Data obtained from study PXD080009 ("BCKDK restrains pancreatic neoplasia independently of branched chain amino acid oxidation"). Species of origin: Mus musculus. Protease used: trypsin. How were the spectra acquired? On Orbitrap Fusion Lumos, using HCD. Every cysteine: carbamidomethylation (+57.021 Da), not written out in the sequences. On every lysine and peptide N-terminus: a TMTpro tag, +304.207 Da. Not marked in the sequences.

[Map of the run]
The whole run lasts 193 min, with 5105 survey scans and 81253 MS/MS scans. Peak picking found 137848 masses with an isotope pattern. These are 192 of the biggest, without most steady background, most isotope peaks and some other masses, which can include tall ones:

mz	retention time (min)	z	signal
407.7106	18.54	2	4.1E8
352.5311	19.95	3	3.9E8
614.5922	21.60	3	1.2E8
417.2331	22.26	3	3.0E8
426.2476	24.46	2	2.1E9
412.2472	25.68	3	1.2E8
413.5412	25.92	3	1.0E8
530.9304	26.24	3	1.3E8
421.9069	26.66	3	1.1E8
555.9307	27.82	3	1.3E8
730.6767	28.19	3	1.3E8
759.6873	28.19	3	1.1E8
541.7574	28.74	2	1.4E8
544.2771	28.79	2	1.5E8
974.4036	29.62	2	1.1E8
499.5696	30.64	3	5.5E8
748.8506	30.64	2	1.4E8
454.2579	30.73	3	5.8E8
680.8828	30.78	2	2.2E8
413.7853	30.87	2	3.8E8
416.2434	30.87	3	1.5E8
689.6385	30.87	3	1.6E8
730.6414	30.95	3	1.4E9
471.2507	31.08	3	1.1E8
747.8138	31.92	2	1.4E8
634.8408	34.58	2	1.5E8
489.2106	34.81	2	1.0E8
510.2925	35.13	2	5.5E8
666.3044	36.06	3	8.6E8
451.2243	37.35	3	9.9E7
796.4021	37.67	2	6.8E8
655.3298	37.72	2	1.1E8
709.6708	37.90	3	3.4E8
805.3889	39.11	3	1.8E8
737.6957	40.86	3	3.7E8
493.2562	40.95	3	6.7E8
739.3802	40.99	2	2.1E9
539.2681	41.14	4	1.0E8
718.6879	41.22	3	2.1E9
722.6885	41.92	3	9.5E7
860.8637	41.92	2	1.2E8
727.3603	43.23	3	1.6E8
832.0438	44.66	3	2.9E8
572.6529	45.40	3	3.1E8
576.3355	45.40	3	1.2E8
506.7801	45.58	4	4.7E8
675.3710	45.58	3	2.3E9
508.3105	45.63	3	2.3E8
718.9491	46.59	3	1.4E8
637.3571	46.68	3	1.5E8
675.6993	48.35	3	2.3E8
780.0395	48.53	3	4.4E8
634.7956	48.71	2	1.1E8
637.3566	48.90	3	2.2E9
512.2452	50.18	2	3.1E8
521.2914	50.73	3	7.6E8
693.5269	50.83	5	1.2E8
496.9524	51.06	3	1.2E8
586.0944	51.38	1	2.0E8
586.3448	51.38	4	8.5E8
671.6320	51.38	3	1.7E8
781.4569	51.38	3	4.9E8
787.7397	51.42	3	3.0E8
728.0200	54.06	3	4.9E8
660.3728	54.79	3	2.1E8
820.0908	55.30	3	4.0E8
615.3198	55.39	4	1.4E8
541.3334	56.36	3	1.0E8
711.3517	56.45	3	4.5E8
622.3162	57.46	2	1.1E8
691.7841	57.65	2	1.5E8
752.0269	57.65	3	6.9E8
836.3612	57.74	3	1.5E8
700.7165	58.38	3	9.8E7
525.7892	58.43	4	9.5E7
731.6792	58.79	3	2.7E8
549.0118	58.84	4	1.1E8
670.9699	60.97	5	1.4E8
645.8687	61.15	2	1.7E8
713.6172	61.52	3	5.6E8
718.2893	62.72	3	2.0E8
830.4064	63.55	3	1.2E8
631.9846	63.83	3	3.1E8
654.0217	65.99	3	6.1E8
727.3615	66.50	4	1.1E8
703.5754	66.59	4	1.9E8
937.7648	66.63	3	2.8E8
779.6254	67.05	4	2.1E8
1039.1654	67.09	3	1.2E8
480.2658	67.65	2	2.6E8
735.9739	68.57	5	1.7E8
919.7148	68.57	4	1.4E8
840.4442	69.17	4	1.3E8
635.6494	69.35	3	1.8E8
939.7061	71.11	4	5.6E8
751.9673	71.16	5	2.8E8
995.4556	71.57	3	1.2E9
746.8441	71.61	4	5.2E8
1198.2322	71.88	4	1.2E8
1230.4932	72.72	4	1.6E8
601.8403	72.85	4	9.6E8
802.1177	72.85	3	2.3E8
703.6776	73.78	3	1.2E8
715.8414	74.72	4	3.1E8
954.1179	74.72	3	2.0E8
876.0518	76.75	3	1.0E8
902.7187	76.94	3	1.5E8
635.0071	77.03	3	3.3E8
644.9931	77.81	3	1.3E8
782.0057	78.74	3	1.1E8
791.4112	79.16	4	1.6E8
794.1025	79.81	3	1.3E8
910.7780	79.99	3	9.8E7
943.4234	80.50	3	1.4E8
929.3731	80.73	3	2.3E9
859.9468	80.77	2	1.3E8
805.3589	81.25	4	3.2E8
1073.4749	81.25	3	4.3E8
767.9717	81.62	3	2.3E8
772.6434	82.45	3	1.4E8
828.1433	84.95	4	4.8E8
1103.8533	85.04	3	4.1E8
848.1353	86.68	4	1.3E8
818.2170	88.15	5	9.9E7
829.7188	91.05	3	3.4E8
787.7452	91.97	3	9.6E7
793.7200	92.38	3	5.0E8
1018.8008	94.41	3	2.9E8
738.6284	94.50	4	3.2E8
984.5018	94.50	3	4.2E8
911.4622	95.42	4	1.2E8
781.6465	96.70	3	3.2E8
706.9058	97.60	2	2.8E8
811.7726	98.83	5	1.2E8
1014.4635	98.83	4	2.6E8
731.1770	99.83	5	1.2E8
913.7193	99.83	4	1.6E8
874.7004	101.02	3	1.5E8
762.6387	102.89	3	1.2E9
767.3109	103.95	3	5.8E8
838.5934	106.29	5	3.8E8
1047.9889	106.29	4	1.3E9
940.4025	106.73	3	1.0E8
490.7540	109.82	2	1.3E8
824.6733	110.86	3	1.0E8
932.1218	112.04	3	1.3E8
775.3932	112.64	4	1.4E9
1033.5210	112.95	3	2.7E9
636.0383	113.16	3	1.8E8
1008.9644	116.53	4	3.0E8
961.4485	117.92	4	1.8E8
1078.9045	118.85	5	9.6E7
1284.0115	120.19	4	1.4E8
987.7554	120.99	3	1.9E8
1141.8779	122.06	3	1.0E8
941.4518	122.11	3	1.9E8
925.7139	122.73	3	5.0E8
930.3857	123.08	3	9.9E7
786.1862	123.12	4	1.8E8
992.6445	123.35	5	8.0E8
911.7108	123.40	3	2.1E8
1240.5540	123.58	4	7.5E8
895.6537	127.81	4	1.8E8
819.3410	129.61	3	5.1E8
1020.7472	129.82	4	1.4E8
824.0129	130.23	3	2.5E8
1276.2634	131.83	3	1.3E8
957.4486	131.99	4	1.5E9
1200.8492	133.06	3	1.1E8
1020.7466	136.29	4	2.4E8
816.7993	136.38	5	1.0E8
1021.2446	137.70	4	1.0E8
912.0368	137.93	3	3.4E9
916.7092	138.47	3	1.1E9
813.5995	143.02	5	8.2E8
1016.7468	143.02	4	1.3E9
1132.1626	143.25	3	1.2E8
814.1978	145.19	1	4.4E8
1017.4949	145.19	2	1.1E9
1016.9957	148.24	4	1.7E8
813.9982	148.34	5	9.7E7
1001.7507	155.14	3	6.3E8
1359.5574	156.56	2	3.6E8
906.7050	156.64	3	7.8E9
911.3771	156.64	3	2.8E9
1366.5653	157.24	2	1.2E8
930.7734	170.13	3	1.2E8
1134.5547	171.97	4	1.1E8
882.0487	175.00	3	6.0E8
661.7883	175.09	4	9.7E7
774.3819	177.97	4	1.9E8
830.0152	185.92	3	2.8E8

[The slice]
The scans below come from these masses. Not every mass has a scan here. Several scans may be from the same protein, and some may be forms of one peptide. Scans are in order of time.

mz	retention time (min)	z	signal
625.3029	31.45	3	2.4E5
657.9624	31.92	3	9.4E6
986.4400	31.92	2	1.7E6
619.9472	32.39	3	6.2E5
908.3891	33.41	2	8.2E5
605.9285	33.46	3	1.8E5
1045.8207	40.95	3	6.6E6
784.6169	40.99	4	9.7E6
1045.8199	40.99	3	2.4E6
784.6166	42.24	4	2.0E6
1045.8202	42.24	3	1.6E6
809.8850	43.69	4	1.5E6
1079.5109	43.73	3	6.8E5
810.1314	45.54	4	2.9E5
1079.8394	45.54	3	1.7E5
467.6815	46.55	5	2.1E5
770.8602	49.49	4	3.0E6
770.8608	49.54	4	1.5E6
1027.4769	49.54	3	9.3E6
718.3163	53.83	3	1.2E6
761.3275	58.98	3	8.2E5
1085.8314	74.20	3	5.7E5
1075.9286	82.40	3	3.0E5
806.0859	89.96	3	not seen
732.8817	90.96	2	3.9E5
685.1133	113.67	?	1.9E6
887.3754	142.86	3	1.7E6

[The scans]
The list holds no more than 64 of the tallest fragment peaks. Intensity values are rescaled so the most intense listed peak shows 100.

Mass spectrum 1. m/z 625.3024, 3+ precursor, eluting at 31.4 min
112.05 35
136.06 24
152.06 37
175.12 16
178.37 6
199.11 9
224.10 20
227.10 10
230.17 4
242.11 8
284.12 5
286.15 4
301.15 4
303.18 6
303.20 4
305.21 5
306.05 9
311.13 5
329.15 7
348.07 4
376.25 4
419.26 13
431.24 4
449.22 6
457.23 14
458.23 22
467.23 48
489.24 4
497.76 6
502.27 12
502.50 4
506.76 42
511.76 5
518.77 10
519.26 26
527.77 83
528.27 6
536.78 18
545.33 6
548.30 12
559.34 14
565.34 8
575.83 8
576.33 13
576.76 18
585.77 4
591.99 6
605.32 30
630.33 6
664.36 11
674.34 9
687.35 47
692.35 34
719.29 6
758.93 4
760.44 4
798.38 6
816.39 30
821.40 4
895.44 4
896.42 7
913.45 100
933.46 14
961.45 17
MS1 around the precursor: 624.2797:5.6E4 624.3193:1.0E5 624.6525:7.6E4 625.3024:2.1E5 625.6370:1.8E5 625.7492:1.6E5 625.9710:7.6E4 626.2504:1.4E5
Ions assigned: 175.12 y1 | 303.18 y2 | 431.24 y3 | 502.27 y4 | 630.33 y5 | 687.35 y6 | 816.39 y7 | 913.45 y8 | 457.23 y8^2 | 419.26 b1 | 548.30 b2 | 605.32 b3 | 692.35 b4 | 821.40 b5 | 961.45 b7 | 286.15 y2-NH3 | 798.38 y7-H2O | 895.44 y8-H2O | 896.42 y8-NH3 | 674.34 b4-H2O | 664.36 a4 | 933.46 a7 | 284.12 internal PEG | 305.21 tag ion
First choice: NEGSES(-18.01)APEGQAQQR, probability 85%
Protein: Y-box-binding protein 1 (Ybx1, P62960)

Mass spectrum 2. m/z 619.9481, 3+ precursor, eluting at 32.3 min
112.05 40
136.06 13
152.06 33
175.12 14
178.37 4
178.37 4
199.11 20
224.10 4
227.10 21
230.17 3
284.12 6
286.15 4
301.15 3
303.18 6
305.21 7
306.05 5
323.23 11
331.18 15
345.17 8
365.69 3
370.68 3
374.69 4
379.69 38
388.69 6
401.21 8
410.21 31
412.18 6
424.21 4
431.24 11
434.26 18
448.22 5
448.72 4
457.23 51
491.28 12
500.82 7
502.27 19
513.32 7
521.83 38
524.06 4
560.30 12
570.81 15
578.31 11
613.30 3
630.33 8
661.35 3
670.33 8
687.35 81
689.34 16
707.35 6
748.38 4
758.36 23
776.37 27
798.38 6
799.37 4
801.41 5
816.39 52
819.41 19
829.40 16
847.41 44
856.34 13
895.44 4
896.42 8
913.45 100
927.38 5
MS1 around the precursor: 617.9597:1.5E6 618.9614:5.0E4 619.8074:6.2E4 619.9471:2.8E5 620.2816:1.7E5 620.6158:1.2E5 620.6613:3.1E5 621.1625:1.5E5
Against scan 1, the neutral mass is about 16.06 Da lighter. Shared peaks include that scan's y2, y3, y4, y5, y6, y7, y8 and y8^2.
Ions assigned: 175.12 y1 | 303.18 y2 | 431.24 y3 | 502.27 y4 | 630.33 y5 | 687.35 y6 | 816.39 y7 | 913.45 y8 | 457.23 y8^2 | 434.26 b1 | 491.28 b2 | 578.31 b3 | 707.35 b4 | 286.15 y2-NH3 | 613.30 y5-NH3 | 670.33 y6-NH3 | 798.38 y7-H2O | 799.37 y7-NH3 | 895.44 y8-H2O | 896.42 y8-NH3 | 448.22 y8-H2O^2 | 448.72 y8-NH3^2 | 560.30 b3-H2O | 689.34 b4-H2O | 776.37 b5-H3PO4 | 856.34 b5-H2O | 847.41 b6-H3PO4 | 927.38 b6-H2O | 199.11 internal PE-CO | 227.10 internal PE | 284.12 internal PEG | 412.18 internal PEGQ | 305.21 tag ion
First choice: EGSES(+79.97)APEGQAQQR, probability 65%; else EGS(+79.97)ESAPEGQAQQR, probability 30%
Localization is not certain.
Protein: Y-box-binding protein 1 (Ybx1, P62960)

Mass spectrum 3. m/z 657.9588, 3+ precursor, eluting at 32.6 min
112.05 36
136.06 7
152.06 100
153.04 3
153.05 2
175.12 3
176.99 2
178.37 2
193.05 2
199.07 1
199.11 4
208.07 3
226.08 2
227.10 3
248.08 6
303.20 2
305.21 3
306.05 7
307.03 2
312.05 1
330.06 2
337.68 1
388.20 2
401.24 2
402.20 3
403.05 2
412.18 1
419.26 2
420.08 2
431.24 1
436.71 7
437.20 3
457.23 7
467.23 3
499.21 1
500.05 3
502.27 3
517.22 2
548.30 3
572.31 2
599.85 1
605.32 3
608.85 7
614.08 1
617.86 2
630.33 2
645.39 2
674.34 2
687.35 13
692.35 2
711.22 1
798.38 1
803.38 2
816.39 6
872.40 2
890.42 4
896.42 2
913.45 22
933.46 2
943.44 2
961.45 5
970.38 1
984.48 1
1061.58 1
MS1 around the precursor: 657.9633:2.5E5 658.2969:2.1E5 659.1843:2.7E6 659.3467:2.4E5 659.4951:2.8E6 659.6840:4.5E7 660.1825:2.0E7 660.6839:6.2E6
Against scan 1, the neutral mass is about 97.97 Da heavier. Shared peaks include that scan's y1, y3, y4, y5, y6, y7, y8 and y8^2.
Ions assigned: 175.12 y1 | 431.24 y3 | 502.27 y4 | 630.33 y5 | 687.35 y6 | 816.39 y7 | 913.45 y8 | 457.23 y8^2 | 984.48 y9 | 419.26 b1 | 548.30 b2 | 605.32 b3 | 798.38 y7-H2O | 896.42 y8-NH3 | 674.34 b4-H3PO4 | 803.38 b5-H3PO4 | 890.42 b6-H3PO4 | 970.38 b6-H2O | 961.45 b7-H3PO4 | 412.18 internal PEGQ | 305.21 tag ion
First choice: NEGS(+79.97)ESAPEGQAQQR, probability 95%
Protein: Y-box-binding protein 1 (Ybx1, P62960)

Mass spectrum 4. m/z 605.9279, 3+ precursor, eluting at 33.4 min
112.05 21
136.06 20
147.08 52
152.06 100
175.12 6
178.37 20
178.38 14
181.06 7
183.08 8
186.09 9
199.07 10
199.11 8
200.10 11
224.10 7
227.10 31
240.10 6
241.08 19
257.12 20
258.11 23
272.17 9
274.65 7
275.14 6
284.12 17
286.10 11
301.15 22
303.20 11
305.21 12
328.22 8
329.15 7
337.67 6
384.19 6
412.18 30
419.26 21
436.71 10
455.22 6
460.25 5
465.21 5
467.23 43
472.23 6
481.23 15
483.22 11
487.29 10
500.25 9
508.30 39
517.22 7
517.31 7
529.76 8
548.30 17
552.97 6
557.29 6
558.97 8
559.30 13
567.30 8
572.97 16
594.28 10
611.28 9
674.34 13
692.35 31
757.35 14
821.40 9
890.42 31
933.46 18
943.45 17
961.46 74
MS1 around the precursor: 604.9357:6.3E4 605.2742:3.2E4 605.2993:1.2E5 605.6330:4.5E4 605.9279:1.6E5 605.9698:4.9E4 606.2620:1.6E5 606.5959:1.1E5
Compared with scan 3, this peptide measures about 156.09 Da lighter. The peaks in common include scan 3's b1 and b2. Moved by the same mass: that scan's y3 to 275.14 (y2 here), y8 to 757.35 (y7 here).
Ions assigned: 147.08 y1 | 275.14 y2 | 757.35 y7 | 419.26 b1 | 548.30 b2 | 692.35 b4 | 821.40 b5 | 257.12 y2-H2O | 258.11 y2-NH3 | 329.15 y3-NH3 | 674.34 b4-H2O | 890.42 b6-H3PO4 | 961.46 b7-H3PO4 | 284.12 internal PEG | 412.18 internal PEGQ | 483.22 internal PEGQA | 611.28 internal PEGQAQ | 305.21 tag ion
First choice: NEGSES(+79.97)APEGQAQQ, probability 98%
Protein: Y-box-binding protein 1 (Ybx1, P62960)

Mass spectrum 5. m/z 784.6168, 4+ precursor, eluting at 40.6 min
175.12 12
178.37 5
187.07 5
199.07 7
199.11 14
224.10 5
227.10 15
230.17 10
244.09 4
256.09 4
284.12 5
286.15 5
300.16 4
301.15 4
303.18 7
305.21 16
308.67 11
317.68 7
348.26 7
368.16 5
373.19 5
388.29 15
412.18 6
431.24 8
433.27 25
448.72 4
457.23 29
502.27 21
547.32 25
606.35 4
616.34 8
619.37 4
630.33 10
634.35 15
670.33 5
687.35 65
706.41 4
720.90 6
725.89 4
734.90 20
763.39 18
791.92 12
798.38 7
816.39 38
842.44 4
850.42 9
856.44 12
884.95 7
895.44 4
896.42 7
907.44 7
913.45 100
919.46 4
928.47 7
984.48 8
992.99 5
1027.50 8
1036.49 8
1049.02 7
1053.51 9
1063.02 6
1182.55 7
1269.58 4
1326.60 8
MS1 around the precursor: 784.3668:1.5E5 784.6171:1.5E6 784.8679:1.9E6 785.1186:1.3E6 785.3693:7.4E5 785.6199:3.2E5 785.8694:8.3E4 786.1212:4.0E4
Against scan 3, this peptide measures about 1163.58 Da heavier. Shared peaks include scan 3's y3, y4, y5, y6, y7, y8, y8^2 and y9.
Ions assigned: 175.12 y1 | 303.18 y2 | 431.24 y3 | 502.27 y4 | 630.33 y5 | 687.35 y6 | 816.39 y7 | 913.45 y8 | 457.23 y8^2 | 984.48 y9 | 433.27 b1 | 547.32 b2 | 634.35 b3 | 763.39 b4 | 850.42 b5 | 907.44 b6 | 1036.49 b7 | 734.90 b8^2 | 791.92 b9^2 | 856.44 b10^2 | 884.95 b11^2 | 928.47 b12^2 | 992.99 b13^2 | 286.15 y2-NH3 | 670.33 y6-NH3 | 798.38 y7-H2O | 895.44 y8-H2O | 896.42 y8-NH3 | 448.72 y8-NH3^2 | 1053.51 y10-H3PO4 | 1182.55 y11-H3PO4 | 1269.58 y12-H3PO4 | 1326.60 y13-H3PO4 | 616.34 b3-H2O | 725.89 b8-H2O^2 | 919.46 b12-H2O^2 | 1027.50 b14-H3PO4^2 | 1063.02 b15-H3PO4^2 | 606.35 a3 | 187.07 internal GE | 199.11 internal PE-CO | 227.10 internal PE | 244.09 internal NE | 284.12 internal PEG | 412.18 internal PEGQ | 619.37 internal GEK | 706.41 internal SGEK | 305.21 tag ion
First choice: QNSESGEKNEGSES(+79.97)APEGQAQQR, probability 95%
Protein: Y-box-binding protein 1 (Ybx1, P62960)

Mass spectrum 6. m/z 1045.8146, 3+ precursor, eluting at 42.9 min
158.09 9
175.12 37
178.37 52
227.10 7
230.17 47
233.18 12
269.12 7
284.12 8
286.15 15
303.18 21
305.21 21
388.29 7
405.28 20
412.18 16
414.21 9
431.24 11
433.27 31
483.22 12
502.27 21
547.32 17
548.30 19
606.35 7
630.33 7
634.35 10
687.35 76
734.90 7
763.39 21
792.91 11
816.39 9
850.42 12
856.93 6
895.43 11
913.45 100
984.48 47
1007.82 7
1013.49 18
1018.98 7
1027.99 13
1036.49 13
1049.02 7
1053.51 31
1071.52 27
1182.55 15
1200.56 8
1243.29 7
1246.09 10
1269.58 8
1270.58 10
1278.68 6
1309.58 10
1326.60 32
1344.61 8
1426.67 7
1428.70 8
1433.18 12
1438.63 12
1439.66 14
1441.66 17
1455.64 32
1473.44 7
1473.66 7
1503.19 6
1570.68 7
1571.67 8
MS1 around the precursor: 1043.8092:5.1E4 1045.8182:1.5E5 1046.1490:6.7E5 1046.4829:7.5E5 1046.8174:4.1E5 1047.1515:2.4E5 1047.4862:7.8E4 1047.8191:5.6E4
The same neutral mass as scan 5, at another charge, but 2 min later. A modification may sit on another residue here, which would move the fragments between the two sites. Shared peaks include scan 5's y2, y3, y4, y5, y6, y7, y8 and y9.
Ions assigned: 175.12 y1 | 303.18 y2 | 431.24 y3 | 502.27 y4 | 630.33 y5 | 687.35 y6 | 816.39 y7 | 913.45 y8 | 984.48 y9 | 1071.52 y10 | 1200.56 y11 | 433.27 b1 | 547.32 b2 | 634.35 b3 | 763.39 b4 | 850.42 b5 | 1036.49 b7 | 734.90 b8^2 | 158.09 y1-NH3 | 286.15 y2-NH3 | 414.21 y3-NH3 | 895.43 y8-H2O | 1053.51 y10-H2O | 1182.55 y11-H2O | 1269.58 y12-H3PO4 | 1326.60 y13-H3PO4 | 1455.64 y14-H3PO4 | 1246.09 y21-H3PO4^2 | 1344.61 b20-NH3^2 | 405.28 a1 | 606.35 a3 | 227.10 internal PE | 284.12 internal PEG | 412.18 internal PEGQ | 483.22 internal PEGQA | 305.21 tag ion | 1270.58 y12-H3PO4 isotope
First choice: QNSESGEKNEGS(+79.97)ESAPEGQAQQR, probability 95%
Protein: Y-box-binding protein 1 (Ybx1, P62960)

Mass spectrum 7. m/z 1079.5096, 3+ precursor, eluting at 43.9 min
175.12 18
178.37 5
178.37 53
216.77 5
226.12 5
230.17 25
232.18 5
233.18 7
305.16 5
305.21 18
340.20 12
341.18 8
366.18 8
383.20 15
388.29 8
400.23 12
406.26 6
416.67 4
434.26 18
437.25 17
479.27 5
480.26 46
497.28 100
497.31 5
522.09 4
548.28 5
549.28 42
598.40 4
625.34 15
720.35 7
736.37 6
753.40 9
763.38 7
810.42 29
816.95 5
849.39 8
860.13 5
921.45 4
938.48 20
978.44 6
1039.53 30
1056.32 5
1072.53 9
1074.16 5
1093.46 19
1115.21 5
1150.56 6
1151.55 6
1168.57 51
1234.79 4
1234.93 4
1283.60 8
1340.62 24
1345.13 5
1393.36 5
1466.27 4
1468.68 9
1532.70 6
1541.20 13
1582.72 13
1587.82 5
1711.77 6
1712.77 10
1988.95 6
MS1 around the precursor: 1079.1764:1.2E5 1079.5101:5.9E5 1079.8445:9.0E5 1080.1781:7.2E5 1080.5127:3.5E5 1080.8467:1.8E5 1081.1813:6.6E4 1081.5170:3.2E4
Ions assigned: 175.12 y1 | 400.23 y3 | 497.28 y4 | 625.34 y5 | 753.40 y6 | 810.42 y7 | 938.48 y8 | 1039.53 y9 | 1168.57 y10 | 1283.60 y11 | 1340.62 y12 | 1468.68 y13 | 1582.72 y14 | 1711.77 y15 | 1072.53 y16^2 | 434.26 b1 | 549.28 b2 | 720.35 b4 | 849.39 b5 | 978.44 b6 | 1093.46 b7 | 763.38 b8^2 | 383.20 y3-NH3 | 479.27 y4-H2O | 480.26 y4-NH3 | 736.37 y6-NH3 | 921.45 y8-NH3 | 1150.56 y10-H2O | 1151.55 y10-NH3 | 406.26 a1 | 226.12 internal QP | 305.21 tag ion | 1712.77 y15 isotope
First choice: EDGNEEDKENQGDETQGQQPPQR, probability 99%
Protein: Y-box-binding protein 1 (Ybx1, P62960)

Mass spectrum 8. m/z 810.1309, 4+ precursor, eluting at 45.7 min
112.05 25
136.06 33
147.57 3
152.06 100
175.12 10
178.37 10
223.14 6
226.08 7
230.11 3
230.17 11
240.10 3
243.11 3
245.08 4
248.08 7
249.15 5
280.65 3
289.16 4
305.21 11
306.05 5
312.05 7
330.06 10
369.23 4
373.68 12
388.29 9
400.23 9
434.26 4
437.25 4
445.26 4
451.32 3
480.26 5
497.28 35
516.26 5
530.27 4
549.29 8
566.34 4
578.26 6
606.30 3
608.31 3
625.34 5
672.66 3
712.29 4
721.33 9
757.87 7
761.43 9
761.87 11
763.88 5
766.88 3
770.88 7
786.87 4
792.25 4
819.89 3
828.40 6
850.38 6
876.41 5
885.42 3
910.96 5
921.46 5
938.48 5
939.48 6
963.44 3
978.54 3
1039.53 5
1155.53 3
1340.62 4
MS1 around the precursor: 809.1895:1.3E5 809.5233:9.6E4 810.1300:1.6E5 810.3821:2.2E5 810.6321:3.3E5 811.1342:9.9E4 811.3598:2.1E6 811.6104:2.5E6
Compared with scan 7, this peptide measures about 0.99 Da heavier. The peaks in common include that scan's b2, y1, y3, y4, y5, y8, y9 and y12. Shifted by that mass, divided by the ion's charge: that scan's b4 to 721.33, b5 to 850.38, b8^2 to 763.88.
Ions assigned: 175.12 y1 | 400.23 y3 | 497.28 y4 | 249.15 y4^2 | 625.34 y5 | 938.48 y8 | 1039.53 y9 | 1340.62 y12 | 434.26 b1 | 549.29 b2 | 606.30 b3 | 721.33 b4 | 850.38 b5 | 763.88 b8^2 | 828.40 b9^2 | 885.42 b10^2 | 480.26 y4-NH3 | 608.31 y5-NH3 | 921.46 y8-NH3 | 819.89 b9-NH3^2 | 876.41 b10-H2O^2 | 305.21 tag ion
First choice: EDGN(+0.98)EEDKENQGDETQGQQPPQR, probability 99%
Protein: Y-box-binding protein 1 (Ybx1, P62960)

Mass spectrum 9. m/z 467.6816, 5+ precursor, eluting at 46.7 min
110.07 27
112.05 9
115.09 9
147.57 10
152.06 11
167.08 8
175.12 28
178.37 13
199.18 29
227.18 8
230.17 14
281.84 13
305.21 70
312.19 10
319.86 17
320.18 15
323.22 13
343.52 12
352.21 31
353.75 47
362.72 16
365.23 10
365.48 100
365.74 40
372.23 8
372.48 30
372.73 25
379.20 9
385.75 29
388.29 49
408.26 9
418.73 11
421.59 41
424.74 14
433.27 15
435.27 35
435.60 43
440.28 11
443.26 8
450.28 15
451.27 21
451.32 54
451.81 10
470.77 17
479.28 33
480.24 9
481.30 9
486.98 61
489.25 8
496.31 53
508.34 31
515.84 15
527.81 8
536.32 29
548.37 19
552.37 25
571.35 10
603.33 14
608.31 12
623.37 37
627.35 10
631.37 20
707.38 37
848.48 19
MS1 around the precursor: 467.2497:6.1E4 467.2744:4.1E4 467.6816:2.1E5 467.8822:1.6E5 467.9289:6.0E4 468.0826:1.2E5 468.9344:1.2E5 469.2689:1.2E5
Ions assigned: 451.32 y1 | 508.34 y2 | 623.37 y3 | 312.19 y3^2 | 848.48 y5 | 424.74 y5^2 | 281.84 b4^3 | 479.28 b5^2 | 319.86 b5^3 | 527.81 b6^2 | 352.21 b6^3 | 496.31 b7^3 | 470.77 b5-NH3^2 | 305.21 tag ion
First choice: RRPENPKPQDGK, probability 99%
Protein: Y-box-binding protein 1 (Ybx1, P62960)

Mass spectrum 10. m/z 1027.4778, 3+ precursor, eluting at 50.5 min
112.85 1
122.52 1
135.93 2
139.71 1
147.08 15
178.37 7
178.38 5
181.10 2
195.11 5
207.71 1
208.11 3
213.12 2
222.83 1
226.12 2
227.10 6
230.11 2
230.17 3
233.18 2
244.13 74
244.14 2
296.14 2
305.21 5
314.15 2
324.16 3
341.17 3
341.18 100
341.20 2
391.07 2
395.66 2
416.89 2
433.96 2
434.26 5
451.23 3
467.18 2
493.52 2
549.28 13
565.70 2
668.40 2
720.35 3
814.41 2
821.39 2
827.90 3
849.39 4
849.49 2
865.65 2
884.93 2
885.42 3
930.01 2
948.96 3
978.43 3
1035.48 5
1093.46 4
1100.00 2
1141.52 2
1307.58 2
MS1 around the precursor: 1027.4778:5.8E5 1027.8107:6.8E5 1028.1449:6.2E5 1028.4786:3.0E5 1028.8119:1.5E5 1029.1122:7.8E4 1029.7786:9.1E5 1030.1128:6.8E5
Against scan 7, the neutral mass is about 156.10 Da lighter. The peaks in common include that scan's b1, b2, b4, b5, b6 and b7. Shifted by that mass: scan 7's y3 to 244.13 (y2 here), y4 to 341.18 (y3 here).
Ions assigned: 147.08 y1 | 244.13 y2 | 341.18 y3 | 434.26 b1 | 549.28 b2 | 720.35 b4 | 849.39 b5 | 978.43 b6 | 1093.46 b7 | 827.90 b9^2 | 884.93 b10^2 | 948.96 b11^2 | 226.12 y2-H2O | 227.10 y2-NH3 | 324.16 y3-NH3 | 451.23 y4-H2O | 1141.52 b15-NH3^2 | 821.39 a5 | 195.11 internal PP | 230.11 internal TQ | 314.15 internal QGQ | 305.21 tag ion | 885.42 b10^2 isotope
First choice: EDGNEEDKENQGDETQGQQPPQ, probability 99%
Protein: Y-box-binding protein 1 (Ybx1, P62960)

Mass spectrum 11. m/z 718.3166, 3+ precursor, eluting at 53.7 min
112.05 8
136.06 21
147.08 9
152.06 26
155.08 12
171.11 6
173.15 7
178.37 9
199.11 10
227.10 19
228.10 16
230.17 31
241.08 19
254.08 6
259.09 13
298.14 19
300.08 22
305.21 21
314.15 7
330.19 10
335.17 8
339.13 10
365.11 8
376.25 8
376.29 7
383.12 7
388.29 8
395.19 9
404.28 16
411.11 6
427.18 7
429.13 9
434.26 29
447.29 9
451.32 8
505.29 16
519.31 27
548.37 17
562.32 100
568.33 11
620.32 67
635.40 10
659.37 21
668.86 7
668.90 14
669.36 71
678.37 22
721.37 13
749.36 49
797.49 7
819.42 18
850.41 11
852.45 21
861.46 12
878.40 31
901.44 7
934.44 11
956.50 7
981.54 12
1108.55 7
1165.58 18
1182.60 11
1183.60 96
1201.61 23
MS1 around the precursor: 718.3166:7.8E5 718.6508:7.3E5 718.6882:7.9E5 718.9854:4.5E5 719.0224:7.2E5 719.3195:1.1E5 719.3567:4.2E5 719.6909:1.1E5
Ions assigned: 147.08 y2 | 376.25 b1 | 447.29 b2 | 562.32 b3 | 659.37 b4 | 956.50 b7 | 314.15 y4-H2O | 305.21 tag ion
First choice: AADPPAENS(+79.97)SAPEAEQGGA, probability 45%; else AADPPAENSS(+79.97)APEAEQGGA, probability 35%
Localization is not certain.
Protein: Y-box-binding protein 1 (Ybx1, P62960), if the peptide is right

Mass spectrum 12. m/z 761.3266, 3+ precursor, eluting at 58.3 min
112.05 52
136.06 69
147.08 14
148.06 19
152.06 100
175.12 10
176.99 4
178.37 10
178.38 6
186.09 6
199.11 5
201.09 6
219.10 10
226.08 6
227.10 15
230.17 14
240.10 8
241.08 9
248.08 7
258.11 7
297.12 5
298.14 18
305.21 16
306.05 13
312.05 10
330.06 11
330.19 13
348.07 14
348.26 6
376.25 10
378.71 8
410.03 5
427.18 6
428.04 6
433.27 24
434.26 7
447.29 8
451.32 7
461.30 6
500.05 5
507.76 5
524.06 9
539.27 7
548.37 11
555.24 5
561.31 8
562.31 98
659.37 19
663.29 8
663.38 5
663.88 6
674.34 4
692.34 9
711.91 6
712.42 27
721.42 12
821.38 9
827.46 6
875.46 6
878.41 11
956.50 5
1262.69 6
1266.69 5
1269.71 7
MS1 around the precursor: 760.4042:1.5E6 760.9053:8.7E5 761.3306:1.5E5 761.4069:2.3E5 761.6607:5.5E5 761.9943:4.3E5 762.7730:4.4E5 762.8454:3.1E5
Ions assigned: 148.06 y1 | 219.10 y2 | 376.25 b1 | 447.29 b2 | 562.31 b3 | 659.37 b4 | 827.46 b6 | 956.50 b7 | 201.09 y2-H2O | 258.11 y3-H2O | 348.26 a1 | 186.09 internal GGA | 298.14 internal PAE | 427.18 internal PEAE | 555.24 internal PEAEQ | 305.21 tag ion
First choice: AADPPAENS(+79.97)SAPEAEQGGAE, probability 55%; else AADPPAENSS(+79.97)APEAEQGGAE, probability 35%
Localization is not certain.
Protein: Y-box-binding protein 1 (Ybx1, P62960)

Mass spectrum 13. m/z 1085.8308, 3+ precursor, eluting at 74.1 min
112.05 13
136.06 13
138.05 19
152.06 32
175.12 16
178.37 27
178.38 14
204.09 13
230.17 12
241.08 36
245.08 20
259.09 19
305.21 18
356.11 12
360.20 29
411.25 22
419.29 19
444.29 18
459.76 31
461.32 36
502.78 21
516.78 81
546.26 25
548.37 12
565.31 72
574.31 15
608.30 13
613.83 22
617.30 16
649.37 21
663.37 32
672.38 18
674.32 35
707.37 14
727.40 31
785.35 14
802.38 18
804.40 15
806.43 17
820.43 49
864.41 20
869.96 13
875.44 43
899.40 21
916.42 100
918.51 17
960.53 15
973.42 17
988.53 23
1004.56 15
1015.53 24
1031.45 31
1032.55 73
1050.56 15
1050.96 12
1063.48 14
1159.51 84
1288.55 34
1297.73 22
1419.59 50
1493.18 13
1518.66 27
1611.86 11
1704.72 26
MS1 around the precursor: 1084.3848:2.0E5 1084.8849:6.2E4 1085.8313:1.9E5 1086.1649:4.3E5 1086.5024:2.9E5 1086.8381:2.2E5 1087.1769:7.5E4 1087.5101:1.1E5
Ions assigned: 175.12 y1 | 360.20 y3 | 546.26 y5 | 617.30 y6 | 674.32 y7 | 802.38 y8 | 916.42 y9 | 1031.45 y10 | 1159.51 y12 | 1288.55 y13 | 1419.59 y14 | 1518.66 y15 | 1704.72 y17 | 1063.48 y21^2 | 461.32 b1 | 785.35 y8-NH3 | 899.40 y9-NH3 | 918.51 b5-H3PO4 | 459.76 b5-H3PO4^2 | 1032.55 b6-H3PO4 | 516.78 b6-H3PO4^2 | 565.31 b7-H3PO4^2 | 613.83 b8-H3PO4^2 | 663.37 b9-H3PO4^2 | 727.40 b10-H3PO4^2 | 820.43 b12-H3PO4^2 | 869.96 b13-H3PO4^2 | 608.30 internal PPVQGE | 305.21 tag ion
First choice: RPQYS(+79.97)NPPVQGEVMEGADNQGAGEQGR, probability 99%
Protein: Y-box-binding protein 1 (Ybx1, P62960)

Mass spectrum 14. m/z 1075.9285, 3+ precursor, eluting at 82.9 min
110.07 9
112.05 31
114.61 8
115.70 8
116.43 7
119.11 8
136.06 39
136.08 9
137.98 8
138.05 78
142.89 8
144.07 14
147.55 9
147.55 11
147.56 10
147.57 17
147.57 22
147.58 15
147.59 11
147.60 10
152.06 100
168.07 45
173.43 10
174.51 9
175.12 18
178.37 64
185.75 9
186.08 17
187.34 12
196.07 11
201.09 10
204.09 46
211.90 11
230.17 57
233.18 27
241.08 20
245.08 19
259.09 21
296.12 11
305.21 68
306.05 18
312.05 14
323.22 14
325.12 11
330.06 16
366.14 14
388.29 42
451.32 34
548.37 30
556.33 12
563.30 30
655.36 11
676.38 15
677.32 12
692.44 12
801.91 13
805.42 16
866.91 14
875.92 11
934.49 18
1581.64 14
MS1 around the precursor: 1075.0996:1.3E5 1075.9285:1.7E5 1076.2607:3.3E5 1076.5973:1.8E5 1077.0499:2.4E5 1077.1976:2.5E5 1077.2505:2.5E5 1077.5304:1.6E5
Ions assigned: none made
First choice: no peptide assigned

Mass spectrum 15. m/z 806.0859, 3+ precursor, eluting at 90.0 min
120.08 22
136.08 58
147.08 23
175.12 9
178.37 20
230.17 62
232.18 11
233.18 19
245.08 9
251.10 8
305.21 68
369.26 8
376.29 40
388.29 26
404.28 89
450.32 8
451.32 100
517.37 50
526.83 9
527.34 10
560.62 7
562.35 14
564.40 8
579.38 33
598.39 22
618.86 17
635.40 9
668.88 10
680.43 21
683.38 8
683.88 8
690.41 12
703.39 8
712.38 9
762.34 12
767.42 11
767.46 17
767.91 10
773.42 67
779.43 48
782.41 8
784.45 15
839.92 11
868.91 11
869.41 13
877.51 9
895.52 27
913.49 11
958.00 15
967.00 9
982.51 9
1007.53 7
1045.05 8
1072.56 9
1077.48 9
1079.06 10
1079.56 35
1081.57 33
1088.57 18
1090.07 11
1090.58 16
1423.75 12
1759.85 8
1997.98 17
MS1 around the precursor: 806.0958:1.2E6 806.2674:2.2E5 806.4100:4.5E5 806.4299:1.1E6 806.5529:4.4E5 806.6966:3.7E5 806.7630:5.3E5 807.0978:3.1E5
Ions assigned: 451.32 y1 | 598.39 y2 | 784.45 y4 | 913.49 y5 | 868.91 y12^2 | 404.28 b1 | 517.37 b2 | 680.43 b3 | 767.46 b4 | 895.52 b5 | 668.88 b9^2 | 767.42 y4-NH3 | 982.51 y6-H3PO4 | 1423.75 y10-H3PO4 | 712.38 y10-H3PO4^2 | 958.00 y14-H3PO4^2 | 877.51 b5-H2O | 703.39 b10-H3PO4^2 | 767.91 b11-H3PO4^2 | 376.29 a1 | 773.42 precursor-H3PO4^3 | 251.10 internal YS | 120.08 imm(F) | 136.08 imm(Y) | 305.21 tag ion | 869.41 y12^2 isotope
First choice: VIYSQPSTRS(+79.97)EGEFK, probability 90%
Protein: Junctional adhesion molecule A (F11r, O88792)

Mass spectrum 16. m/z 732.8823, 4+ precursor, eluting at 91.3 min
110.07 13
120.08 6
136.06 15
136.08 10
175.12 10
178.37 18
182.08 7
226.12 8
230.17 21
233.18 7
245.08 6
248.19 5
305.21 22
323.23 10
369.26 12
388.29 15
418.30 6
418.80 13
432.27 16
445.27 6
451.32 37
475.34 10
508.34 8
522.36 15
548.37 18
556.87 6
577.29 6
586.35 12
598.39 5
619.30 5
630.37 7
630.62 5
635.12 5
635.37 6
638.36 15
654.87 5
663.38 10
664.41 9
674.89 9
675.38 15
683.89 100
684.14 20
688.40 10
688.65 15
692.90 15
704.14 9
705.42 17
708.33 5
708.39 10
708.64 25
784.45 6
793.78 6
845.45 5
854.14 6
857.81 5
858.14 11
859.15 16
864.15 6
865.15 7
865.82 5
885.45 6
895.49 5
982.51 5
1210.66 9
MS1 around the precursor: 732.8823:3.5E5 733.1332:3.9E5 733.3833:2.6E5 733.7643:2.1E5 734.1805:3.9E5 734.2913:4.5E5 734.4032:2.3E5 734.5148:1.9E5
Compared with scan 15, the neutral mass is about 512.26 Da heavier. The peaks in common include scan 15's y1, y2 and y4.
Ions assigned: 451.32 y1 | 598.39 y2 | 784.45 y4 | 369.26 b1^2 | 418.80 b2^2 | 475.34 b3^2 | 556.87 b4^2 | 664.41 b6^2 | 895.49 y5-H2O | 982.51 y6-H3PO4 | 708.39 precursor-H3PO4^4 | 120.08 imm(F) | 136.08 imm(Y) | 305.21 tag ion | 708.64 precursor-H3PO4^4 isotope
First choice: KVIYSQPS(+79.97)TRS(+79.97)EGEFK, probability 60%; else KVIYSQPST(+79.97)RS(+79.97)EGEFK, probability 25%; else KVIYSQPS(+79.97)T(+79.97)RSEGEFK, probability 10%
Localization is not certain.
Protein: Junctional adhesion molecule A (F11r, O88792)

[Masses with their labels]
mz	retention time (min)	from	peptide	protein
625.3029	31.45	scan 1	NEGSES(-18.01)APEGQAQQR	Ybx1
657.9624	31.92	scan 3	NEGS(+79.97)ESAPEGQAQQR	Ybx1
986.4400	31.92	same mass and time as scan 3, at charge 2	NEGS(+79.97)ESAPEGQAQQR	Ybx1
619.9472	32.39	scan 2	EGSES(+79.97)APEGQAQQR (site uncertain)	Ybx1
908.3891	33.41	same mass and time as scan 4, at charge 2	NEGSES(+79.97)APEGQAQQ	Ybx1
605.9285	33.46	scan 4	NEGSES(+79.97)APEGQAQQ	Ybx1
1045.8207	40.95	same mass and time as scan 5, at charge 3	QNSESGEKNEGSES(+79.97)APEGQAQQR	Ybx1
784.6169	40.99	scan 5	QNSESGEKNEGSES(+79.97)APEGQAQQR	Ybx1
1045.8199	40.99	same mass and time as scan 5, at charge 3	QNSESGEKNEGSES(+79.97)APEGQAQQR	Ybx1
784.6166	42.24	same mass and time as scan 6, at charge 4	QNSESGEKNEGS(+79.97)ESAPEGQAQQR	Ybx1
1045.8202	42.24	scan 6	QNSESGEKNEGS(+79.97)ESAPEGQAQQR	Ybx1
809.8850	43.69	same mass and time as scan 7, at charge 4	EDGNEEDKENQGDETQGQQPPQR	Ybx1
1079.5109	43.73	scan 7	EDGNEEDKENQGDETQGQQPPQR	Ybx1
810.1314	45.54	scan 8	EDGN(+0.98)EEDKENQGDETQGQQPPQR	Ybx1
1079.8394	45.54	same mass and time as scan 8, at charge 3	EDGN(+0.98)EEDKENQGDETQGQQPPQR	Ybx1
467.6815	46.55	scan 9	RRPENPKPQDGK	Ybx1
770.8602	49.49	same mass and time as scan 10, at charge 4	EDGNEEDKENQGDETQGQQPPQ	Ybx1
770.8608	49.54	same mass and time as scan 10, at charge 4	EDGNEEDKENQGDETQGQQPPQ	Ybx1
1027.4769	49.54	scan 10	EDGNEEDKENQGDETQGQQPPQ	Ybx1
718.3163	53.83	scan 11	AADPPAENS(+79.97)SAPEAEQGGA (only a guess)	Ybx1, if the peptide is right
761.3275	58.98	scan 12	AADPPAENS(+79.97)SAPEAEQGGAE (site uncertain)	Ybx1
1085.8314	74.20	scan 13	RPQYS(+79.97)NPPVQGEVMEGADNQGAGEQGR	Ybx1
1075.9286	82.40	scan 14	unknown	-
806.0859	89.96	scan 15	VIYSQPSTRS(+79.97)EGEFK	F11r
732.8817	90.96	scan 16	KVIYSQPS(+79.97)TRS(+79.97)EGEFK (site uncertain)	F11r
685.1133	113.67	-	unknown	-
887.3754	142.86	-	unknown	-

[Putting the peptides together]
- Scans 1, 2, 3, 4, 5, 6, 7, 8, 9, 10, 12 and 13: 9 peptides of Y-box-binding protein 1 (Ybx1, P62960). These scans cover residues 161-183, 203-229, 255-277, 288-299 and 303-322 of its 322 residues. Scan 11 may belong here too.
- Scans 15 and 16: 2 peptides of Junctional adhesion molecule A (F11r, O88792). These scans cover residues 278-293 of its 300 residues.